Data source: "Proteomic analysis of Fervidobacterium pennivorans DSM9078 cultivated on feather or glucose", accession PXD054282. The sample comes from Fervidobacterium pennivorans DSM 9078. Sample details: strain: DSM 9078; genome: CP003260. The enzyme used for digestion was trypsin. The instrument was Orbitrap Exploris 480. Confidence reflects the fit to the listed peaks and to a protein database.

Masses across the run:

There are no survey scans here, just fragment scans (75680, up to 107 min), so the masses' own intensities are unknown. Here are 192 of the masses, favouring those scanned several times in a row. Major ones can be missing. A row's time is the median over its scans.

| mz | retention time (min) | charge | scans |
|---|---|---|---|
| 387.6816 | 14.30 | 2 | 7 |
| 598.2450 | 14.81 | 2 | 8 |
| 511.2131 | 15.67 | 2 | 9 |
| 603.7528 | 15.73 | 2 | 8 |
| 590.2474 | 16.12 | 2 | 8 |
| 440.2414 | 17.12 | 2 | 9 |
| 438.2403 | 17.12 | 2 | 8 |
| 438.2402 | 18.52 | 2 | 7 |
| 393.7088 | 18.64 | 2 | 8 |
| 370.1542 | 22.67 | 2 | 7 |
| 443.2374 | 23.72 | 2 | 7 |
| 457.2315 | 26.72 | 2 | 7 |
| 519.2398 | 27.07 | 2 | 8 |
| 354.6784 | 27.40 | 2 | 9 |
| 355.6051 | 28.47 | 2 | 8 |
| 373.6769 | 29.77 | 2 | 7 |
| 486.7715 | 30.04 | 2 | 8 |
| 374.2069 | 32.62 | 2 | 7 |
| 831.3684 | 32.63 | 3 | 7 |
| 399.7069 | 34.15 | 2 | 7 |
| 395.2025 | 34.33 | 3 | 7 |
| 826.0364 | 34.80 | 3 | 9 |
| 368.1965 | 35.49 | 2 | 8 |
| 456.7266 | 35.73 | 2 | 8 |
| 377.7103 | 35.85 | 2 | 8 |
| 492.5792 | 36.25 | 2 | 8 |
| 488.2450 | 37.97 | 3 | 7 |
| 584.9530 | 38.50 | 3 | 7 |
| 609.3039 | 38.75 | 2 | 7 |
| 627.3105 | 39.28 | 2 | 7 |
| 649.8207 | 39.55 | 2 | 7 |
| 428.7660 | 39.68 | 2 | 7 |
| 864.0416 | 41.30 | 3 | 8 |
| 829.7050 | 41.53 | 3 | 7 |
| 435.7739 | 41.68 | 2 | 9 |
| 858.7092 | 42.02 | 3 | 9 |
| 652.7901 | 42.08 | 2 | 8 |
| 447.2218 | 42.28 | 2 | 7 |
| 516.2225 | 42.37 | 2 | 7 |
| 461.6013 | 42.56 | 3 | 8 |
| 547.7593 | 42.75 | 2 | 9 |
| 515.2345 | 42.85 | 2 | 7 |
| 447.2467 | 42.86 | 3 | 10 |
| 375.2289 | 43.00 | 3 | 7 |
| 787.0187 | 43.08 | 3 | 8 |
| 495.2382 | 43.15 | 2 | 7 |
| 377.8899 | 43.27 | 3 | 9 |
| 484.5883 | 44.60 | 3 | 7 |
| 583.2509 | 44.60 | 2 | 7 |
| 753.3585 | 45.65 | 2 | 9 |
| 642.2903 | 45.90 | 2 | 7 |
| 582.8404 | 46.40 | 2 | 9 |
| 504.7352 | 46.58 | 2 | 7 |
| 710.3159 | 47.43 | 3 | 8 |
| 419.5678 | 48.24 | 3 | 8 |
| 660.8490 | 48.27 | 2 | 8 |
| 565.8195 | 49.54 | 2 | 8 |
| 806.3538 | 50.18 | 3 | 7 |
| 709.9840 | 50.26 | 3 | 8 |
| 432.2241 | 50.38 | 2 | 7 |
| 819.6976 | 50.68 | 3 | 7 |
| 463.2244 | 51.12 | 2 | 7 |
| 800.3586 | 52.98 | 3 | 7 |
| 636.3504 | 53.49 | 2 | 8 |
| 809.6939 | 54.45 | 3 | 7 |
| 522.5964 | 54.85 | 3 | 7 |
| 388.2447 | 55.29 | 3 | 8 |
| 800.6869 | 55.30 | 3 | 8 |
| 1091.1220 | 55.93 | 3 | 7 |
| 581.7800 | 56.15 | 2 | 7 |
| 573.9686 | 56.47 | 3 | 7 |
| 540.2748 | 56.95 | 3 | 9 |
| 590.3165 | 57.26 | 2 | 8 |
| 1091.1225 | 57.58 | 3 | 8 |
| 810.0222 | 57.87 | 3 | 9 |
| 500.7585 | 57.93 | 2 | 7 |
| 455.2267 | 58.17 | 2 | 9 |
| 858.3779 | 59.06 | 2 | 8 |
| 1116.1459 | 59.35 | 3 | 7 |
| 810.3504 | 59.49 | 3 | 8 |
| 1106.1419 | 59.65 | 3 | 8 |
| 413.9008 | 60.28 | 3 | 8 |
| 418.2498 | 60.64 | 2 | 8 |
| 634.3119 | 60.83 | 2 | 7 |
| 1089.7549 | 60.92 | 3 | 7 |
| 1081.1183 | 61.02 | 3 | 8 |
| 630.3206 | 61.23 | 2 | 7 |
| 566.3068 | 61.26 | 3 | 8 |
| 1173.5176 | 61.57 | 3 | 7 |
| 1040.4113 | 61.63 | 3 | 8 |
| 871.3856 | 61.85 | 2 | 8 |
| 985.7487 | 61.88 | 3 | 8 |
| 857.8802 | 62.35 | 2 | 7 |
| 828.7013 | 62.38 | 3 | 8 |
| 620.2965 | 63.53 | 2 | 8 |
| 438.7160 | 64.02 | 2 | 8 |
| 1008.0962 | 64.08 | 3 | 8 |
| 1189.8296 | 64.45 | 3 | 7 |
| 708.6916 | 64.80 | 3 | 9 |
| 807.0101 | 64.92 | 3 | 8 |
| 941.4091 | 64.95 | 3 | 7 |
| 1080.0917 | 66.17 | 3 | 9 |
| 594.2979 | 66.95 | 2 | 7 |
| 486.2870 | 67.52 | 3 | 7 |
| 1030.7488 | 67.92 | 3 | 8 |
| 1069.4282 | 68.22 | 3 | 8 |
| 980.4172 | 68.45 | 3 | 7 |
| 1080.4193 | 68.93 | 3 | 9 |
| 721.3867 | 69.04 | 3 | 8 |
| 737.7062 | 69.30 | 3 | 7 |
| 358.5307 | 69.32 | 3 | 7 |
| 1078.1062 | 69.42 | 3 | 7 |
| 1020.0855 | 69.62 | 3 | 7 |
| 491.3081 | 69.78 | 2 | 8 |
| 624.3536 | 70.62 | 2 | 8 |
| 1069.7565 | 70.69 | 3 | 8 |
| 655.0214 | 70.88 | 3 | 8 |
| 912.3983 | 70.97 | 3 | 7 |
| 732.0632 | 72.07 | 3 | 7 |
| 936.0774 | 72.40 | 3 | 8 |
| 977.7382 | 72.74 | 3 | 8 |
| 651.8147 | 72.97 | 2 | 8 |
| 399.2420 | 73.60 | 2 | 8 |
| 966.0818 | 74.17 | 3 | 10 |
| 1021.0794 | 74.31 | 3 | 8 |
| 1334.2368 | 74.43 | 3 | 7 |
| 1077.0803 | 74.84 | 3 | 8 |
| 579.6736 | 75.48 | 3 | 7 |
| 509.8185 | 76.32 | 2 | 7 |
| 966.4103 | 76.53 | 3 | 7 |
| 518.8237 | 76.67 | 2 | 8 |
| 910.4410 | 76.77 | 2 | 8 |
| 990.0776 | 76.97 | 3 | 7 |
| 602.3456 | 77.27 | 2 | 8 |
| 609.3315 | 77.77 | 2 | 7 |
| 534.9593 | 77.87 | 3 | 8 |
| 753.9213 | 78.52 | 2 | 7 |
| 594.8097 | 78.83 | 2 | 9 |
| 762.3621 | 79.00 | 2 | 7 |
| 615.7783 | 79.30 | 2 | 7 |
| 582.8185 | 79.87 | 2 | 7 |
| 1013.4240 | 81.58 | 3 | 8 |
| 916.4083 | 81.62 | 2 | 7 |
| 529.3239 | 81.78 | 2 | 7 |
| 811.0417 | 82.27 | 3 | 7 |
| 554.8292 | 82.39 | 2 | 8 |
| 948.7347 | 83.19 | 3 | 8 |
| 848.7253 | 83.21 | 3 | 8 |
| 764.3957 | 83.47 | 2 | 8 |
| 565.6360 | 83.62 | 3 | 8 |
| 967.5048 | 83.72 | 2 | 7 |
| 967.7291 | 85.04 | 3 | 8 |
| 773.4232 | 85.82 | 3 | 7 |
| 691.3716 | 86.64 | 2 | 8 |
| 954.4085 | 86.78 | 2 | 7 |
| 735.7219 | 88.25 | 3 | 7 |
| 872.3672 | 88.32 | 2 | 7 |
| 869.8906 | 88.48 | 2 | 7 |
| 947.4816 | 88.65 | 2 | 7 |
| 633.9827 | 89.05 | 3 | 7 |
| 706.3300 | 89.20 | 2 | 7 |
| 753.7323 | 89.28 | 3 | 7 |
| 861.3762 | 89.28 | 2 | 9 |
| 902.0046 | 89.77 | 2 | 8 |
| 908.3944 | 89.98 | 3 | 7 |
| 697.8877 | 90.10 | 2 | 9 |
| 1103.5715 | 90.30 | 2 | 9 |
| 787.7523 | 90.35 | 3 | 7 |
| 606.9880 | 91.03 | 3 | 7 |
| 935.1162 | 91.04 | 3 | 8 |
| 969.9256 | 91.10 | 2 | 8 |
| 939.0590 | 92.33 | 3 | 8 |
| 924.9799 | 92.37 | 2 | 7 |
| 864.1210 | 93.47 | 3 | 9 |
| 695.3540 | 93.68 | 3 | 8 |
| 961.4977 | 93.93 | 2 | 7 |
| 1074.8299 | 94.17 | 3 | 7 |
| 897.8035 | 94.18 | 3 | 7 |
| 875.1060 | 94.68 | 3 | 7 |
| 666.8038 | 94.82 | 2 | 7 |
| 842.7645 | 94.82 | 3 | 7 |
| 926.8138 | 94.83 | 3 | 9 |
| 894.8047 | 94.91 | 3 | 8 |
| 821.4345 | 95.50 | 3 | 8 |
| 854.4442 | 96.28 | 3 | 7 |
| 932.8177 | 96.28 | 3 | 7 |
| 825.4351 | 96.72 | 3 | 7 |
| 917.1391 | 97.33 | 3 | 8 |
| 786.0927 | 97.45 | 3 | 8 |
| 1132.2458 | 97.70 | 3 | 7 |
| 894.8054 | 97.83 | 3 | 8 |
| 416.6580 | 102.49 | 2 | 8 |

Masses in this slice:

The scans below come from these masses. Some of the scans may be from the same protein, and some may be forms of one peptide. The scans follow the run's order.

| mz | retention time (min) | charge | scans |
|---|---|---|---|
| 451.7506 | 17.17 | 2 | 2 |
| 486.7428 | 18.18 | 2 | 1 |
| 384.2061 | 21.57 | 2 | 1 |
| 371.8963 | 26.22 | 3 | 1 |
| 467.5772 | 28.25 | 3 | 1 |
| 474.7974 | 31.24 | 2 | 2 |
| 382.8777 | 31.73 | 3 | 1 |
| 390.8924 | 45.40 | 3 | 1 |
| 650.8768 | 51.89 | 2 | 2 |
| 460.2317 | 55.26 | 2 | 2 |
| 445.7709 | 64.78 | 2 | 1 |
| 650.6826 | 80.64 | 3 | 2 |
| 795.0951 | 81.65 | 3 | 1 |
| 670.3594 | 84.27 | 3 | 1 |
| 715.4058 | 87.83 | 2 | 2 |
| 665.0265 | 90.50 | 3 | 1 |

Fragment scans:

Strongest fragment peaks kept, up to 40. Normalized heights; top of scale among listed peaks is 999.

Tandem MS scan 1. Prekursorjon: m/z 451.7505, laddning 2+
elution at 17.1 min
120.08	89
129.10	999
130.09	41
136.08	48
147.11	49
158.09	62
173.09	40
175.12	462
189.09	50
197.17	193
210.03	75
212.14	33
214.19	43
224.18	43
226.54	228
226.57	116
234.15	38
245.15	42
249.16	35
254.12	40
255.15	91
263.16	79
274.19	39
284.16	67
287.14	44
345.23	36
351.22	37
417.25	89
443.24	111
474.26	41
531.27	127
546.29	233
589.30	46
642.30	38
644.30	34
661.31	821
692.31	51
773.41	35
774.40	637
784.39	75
Leading candidate: KIDEIER
Estimated confidence: 99%
Identified fragments:
158.09: y1-NH3
175.12: y1
214.19: a2
224.18: b2-H2O
287.14: y2-NH3
417.25: y3
443.24: p-NH3++
546.29: y4
661.31: y5
774.40: y6

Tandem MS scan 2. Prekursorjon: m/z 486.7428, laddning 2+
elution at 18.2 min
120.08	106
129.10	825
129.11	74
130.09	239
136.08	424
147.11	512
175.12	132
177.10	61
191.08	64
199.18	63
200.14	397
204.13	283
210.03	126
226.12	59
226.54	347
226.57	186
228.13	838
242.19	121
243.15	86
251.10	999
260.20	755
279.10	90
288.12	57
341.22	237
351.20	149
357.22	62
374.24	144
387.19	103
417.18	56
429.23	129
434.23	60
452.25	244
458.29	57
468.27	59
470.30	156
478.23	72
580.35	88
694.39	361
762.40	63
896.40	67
Leading candidate: DYNKTFGK
Estimated confidence: 99%
Identified fragments:
120.08: imm F
129.10: y1-H2O
130.09: y1-NH3
136.08: imm Y
147.11: y1
204.13: y2
243.15: int. NK
251.10: a2
279.10: b2
351.20: y3
429.23: y7++
434.23: y4-H2O
452.25: y4
478.23: p-NH3++
580.35: y5
694.39: y6

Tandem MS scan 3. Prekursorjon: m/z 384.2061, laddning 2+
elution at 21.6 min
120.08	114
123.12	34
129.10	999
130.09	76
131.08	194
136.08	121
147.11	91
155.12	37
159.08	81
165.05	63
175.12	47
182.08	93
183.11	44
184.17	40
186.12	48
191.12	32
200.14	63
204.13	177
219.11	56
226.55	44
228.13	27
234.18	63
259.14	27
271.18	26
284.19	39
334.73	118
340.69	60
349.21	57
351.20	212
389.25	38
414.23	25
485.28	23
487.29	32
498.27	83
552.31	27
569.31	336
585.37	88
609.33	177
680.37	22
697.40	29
Leading candidate: SAGYLTR
Estimated confidence: 98%
Identified fragments:
131.08: a2
136.08: imm Y
159.08: b2
175.12: y1
259.14: y2-NH3
340.69: y6++
389.25: y3
552.31: y4
609.33: y5
680.37: y6

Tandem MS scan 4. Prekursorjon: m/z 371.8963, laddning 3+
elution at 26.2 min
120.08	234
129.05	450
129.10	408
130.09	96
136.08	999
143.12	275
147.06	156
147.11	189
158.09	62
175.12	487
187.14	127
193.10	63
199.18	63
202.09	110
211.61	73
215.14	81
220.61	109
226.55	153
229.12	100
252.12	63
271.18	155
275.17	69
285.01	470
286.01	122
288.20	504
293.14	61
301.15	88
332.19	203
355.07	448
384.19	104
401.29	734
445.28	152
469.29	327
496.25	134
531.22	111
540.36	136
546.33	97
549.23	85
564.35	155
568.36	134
Leading candidate: VRVNVTIGQK
Estimated confidence: 99%
Identified fragments:
120.08: b2-NH3++
129.10: y1-H2O
130.09: y1-NH3
147.11: y1
275.17: y2
332.19: y3
445.28: y4
469.29: b4
540.36: a5
546.33: y5
568.36: b5

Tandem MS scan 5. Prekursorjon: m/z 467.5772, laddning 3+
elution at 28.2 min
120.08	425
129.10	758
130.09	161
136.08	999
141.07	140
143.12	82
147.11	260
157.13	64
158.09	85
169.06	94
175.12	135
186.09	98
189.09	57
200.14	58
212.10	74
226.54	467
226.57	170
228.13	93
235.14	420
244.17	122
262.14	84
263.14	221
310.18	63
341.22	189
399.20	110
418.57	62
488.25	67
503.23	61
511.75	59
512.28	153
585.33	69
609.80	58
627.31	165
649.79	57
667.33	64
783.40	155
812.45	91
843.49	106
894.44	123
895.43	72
Leading candidate: VYVQQGVDIHDK
Estimated confidence: 99%
Identified fragments:
129.10: y1-H2O
130.09: y1-NH3
136.08: imm Y
147.11: y1
158.09: int. QG-CO
186.09: int. QG
200.14: int. VQ-CO
228.13: int. VQ
235.14: a2
262.14: y2
263.14: b2
399.20: y3
512.28: y4
627.31: y5
783.40: y7

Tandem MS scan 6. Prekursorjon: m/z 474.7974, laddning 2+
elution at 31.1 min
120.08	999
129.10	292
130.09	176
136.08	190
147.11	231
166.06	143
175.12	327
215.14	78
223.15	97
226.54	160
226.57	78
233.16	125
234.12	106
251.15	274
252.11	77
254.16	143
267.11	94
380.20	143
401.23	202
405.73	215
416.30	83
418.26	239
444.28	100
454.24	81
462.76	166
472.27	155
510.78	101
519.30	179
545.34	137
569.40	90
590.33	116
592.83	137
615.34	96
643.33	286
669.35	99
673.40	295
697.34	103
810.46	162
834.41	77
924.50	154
Leading candidate: LHEPILVK
Estimated confidence: 99%
Identified fragments:
129.10: y1-H2O
130.09: y1-NH3
147.11: y1
223.15: a2
251.15: b2
380.20: b3
418.26: y7++
569.40: y5
590.33: b5

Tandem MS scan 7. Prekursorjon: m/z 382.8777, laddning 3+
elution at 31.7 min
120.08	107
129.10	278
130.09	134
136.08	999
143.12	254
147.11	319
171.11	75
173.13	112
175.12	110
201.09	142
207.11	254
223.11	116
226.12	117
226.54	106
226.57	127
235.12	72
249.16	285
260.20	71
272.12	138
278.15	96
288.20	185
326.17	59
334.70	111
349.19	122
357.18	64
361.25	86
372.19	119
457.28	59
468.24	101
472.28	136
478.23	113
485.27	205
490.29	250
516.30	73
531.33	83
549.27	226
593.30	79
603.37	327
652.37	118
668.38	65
Leading candidate: KNEIIAEAMK
Estimated confidence: 99%
Identified fragments:
129.10: y1-H2O
130.09: y1-NH3
147.11: y1
226.12: b2-NH3
272.12: int. AEA
278.15: y2
349.19: y3
357.18: int. NEI
372.19: b3
457.28: a4
468.24: b4-NH3
478.23: y4
485.27: b4
549.27: y5
652.37: b6-NH3

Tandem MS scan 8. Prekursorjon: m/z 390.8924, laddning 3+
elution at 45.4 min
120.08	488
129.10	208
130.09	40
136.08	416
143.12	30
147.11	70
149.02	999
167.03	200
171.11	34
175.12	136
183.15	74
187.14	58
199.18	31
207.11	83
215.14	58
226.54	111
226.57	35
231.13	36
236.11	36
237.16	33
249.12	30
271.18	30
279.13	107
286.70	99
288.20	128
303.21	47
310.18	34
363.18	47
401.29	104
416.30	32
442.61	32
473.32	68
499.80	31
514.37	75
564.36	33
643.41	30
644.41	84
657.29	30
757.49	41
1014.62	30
Leading candidate: DKHFELIIR
Estimated confidence: 99%
Identified fragments:
120.08: imm F
175.12: y1
271.18: y2-NH3
288.20: y2
363.18: b3-H2O
401.29: y3
514.37: y4
643.41: y5
657.29: b5

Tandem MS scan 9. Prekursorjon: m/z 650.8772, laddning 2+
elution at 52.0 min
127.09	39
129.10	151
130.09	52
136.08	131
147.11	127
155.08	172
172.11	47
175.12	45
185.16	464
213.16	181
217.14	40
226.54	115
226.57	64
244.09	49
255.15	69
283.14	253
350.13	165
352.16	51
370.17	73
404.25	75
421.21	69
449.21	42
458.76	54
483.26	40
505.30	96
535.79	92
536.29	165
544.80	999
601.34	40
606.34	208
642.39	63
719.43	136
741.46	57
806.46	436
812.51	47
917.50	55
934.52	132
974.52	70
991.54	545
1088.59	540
Leading candidate: VLPGQSLTTGSLK
Estimated confidence: 99%
Identified fragments:
127.09: int. PG-CO
129.10: y1-H2O
130.09: y1-NH3
147.11: y1
155.08: int. PG
185.16: a2
213.16: b2
283.14: int. PGQ
370.17: int. PGQS
404.25: y4
458.76: y9-H2O++
483.26: int. PGQSL
505.30: y5
535.79: y11-H2O++
536.29: y11-NH3++
544.80: y11++
601.34: y12++
606.34: y6
719.43: y7
806.46: y8
934.52: y9
974.52: y10-NH3
991.54: y10
1088.59: y11

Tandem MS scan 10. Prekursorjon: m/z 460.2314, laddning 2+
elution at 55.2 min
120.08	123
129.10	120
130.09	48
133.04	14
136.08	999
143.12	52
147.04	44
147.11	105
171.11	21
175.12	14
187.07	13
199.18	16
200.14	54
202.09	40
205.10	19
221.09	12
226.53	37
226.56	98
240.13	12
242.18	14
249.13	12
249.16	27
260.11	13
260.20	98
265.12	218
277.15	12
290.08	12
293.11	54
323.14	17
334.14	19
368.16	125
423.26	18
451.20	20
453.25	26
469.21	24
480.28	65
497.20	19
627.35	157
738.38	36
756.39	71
Leading candidate: YEFGYIK
Estimated confidence: 99%
Identified fragments:
120.08: imm F
129.10: y1-H2O
130.09: y1-NH3
136.08: imm Y
147.11: y1
205.10: int. FG
221.09: int. GY
242.18: y2-H2O
249.16: int. YI-CO
260.20: y2
265.12: a2
277.15: int. YI
293.11: b2
334.14: int. EFG
368.16: int. FGY
423.26: y3
469.21: a4
480.28: y4
497.20: b4
627.35: y5
738.38: y6-H2O
756.39: y6

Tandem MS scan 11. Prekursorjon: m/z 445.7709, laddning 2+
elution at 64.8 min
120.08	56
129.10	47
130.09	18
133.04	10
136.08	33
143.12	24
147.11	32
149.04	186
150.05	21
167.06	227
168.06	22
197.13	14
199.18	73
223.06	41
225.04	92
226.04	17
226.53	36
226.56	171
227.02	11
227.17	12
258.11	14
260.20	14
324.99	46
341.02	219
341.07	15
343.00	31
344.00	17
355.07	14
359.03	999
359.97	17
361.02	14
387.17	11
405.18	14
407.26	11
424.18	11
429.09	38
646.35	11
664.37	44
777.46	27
Leading candidate: LLEQFIK
Estimated confidence: 80%
Identified fragments:
120.08: imm F
129.10: y1-H2O
130.09: y1-NH3
147.11: y1
199.18: a2
227.17: b2
260.20: y2
407.26: y3
646.35: y5-H2O
664.37: y5
777.46: y6

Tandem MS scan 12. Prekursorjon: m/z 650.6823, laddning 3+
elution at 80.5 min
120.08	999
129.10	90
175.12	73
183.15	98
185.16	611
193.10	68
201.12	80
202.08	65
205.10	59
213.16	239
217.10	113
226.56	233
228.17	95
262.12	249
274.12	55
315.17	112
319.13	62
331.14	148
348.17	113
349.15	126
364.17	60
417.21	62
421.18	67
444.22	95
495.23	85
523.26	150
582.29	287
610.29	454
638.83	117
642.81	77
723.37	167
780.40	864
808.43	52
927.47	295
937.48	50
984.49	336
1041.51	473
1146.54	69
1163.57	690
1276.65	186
Leading candidate: VIFNSILPEELRDYNK
Estimated confidence: 90%
Identified fragments:
120.08: imm F
129.10: y1-H2O
185.16: a2
213.16: b2
315.17: int. NSI
331.14: int. FNS-H2O
349.15: int. FNS
582.29: y9++
638.83: y10++
808.43: y6
937.48: y7
1146.54: y9-NH3
1163.57: y9
1276.65: y10

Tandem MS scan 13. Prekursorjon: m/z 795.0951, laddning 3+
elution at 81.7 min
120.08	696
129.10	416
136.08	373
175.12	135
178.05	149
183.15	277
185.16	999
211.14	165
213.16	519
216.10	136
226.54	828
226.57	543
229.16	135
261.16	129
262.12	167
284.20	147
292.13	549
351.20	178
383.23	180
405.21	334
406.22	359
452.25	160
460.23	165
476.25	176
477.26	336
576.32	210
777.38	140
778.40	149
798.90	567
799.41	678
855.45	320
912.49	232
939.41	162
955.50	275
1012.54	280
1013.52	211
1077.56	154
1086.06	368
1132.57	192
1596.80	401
Relative to scan 12, the neutral mass is about 433.24 Da heavier. Shared peaks include scan 12's b2. Shifted by that mass, divided by the ion's charge: scan 12's y9 to 1596.80 (y13 here), y9++ to 798.90 (y13++ here), y10++ to 855.45 (y14++ here).
Leading candidate: VIFNSILPEELRDYNKTFGK
Estimated confidence: 90%
Identified fragments:
120.08: imm F
129.10: y1-H2O
136.08: imm Y
183.15: int. LP-CO
185.16: a2
211.14: int. LP
213.16: b2
261.16: int. IF
262.12: int. FN
351.20: y3
452.25: y4
798.90: y13++
799.41: y13++ isotope
855.45: y14++
955.50: y16++
1077.56: y18-NH3++
1086.06: y18++
1596.80: y13

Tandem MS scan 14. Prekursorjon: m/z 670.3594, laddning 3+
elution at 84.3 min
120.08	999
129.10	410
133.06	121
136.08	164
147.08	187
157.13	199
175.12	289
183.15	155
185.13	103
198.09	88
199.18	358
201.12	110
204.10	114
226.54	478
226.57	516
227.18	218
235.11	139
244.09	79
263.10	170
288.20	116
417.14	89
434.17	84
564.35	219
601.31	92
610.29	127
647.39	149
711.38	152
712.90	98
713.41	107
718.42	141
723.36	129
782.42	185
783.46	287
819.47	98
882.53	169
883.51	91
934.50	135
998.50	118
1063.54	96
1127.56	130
Leading candidate: KILEELGVEDTAM(+15.99)YLLR
Estimated confidence: 99%
Identified fragments:
136.08: imm Y
175.12: y1
288.20: y2
564.35: y4
647.39: y5-CH4SO
711.38: y5
718.42: y6-CH4SO
723.36: b13++
782.42: y6
783.46: b7
819.47: y7-CH4SO
882.53: b8
934.50: y8-CH4SO
998.50: y8
1063.54: y9-CH4SO

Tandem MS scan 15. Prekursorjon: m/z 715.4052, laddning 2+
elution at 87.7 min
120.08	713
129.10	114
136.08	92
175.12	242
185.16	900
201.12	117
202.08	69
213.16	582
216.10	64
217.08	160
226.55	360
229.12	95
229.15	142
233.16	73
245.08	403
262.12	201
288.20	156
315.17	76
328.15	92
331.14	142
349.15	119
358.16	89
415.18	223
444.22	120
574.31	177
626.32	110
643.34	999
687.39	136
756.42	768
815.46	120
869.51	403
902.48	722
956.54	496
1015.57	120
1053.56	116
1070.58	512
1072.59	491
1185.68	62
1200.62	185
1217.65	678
Against scan 12, this peptide measures about 520.23 Da lighter. The peaks in common include scan 12's b2. Moved by the same mass: scan 12's y6 to 288.20 (y2 here), y9 to 643.34 (y5 here), y10 to 756.42 (y6 here).
Leading candidate: VIFNSILPEELR
Estimated confidence: 99%
Identified fragments:
120.08: imm F
175.12: y1
185.16: a2
201.12: int. SI
202.08: int. NS
213.16: b2
262.12: int. FN
288.20: y2
315.17: int. NSI
331.14: int. FNS-H2O
349.15: int. FNS
626.32: y5-NH3
643.34: y5
756.42: y6
869.51: y7
956.54: y8
1053.56: y9-NH3
1070.58: y9
1200.62: y10-NH3
1217.65: y10

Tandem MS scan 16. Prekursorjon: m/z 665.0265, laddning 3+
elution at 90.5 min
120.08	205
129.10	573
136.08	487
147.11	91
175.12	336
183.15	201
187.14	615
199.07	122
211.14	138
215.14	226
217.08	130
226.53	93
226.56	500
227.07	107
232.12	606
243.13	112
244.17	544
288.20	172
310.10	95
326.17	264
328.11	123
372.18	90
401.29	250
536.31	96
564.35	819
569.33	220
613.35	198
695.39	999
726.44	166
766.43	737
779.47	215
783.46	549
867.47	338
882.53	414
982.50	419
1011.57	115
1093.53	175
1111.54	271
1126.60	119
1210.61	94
Against scan 14, the neutral mass is about 16.00 Da lighter. Shared peaks include scan 14's b7, b8, y1, y2 and y4. Moved by the same mass: that scan's y5 to 695.39, y6 to 766.43, y8 to 982.50.
Leading candidate: KILEELGVEDTAMYLLR
Estimated confidence: 99%
Identified fragments:
136.08: imm Y
175.12: y1
199.07: int. DT-H2O
215.14: int. LE-CO
217.08: int. DT
243.13: int. LE
288.20: y2
372.18: int. LEE
401.29: y3
564.35: y4
613.35: b5
695.39: y5
726.44: b6
766.43: y6
783.46: b7
867.47: y7
882.53: b8
982.50: y8
1011.57: b9
1093.53: y9-H2O
1111.54: y9
1126.60: b10
1210.61: y10

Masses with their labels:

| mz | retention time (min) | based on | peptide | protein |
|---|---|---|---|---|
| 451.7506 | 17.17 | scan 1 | KIDEIER | rpoC |
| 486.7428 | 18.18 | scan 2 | DYNKTFGK | rpoC |
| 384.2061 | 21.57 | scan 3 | SAGYLTR | rpoC |
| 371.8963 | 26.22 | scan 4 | VRVNVTIGQK | rpoC |
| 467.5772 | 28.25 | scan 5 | VYVQQGVDIHDK | rpoC |
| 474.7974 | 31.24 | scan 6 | LHEPILVK | rpoC |
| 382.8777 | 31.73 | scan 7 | KNEIIAEAMK | rpoC |
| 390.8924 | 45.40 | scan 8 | DKHFELIIR | rpoC |
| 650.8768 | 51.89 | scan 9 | VLPGQSLTTGSLK | rpoC |
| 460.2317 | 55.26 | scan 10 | YEFGYIK | rpoC |
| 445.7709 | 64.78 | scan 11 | LLEQFIK (uncertain) | rpoC, if the peptide is right |
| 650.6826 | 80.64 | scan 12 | VIFNSILPEELRDYNK | rpoC |
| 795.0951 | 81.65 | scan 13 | VIFNSILPEELRDYNKTFGK | rpoC |
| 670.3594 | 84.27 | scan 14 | KILEELGVEDTAM(+15.99)YLLR | rpoC |
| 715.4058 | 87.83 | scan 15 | VIFNSILPEELR | rpoC |
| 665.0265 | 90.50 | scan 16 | KILEELGVEDTAMYLLR | rpoC |

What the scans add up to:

- Scans 1, 2, 3, 4, 5, 6, 7, 8, 9, 10, 12, 13, 14, 15 and 16: 14 peptides of DNA-directed RNA polymerase subunit beta' (rpoC, H9UF08). These scans cover residues 829-843, 856-875, 927-943, 1056-1062, 1388-1410, 1413-1429 and 1434-1452 of its 1650 residues. Scan 11 may belong here too.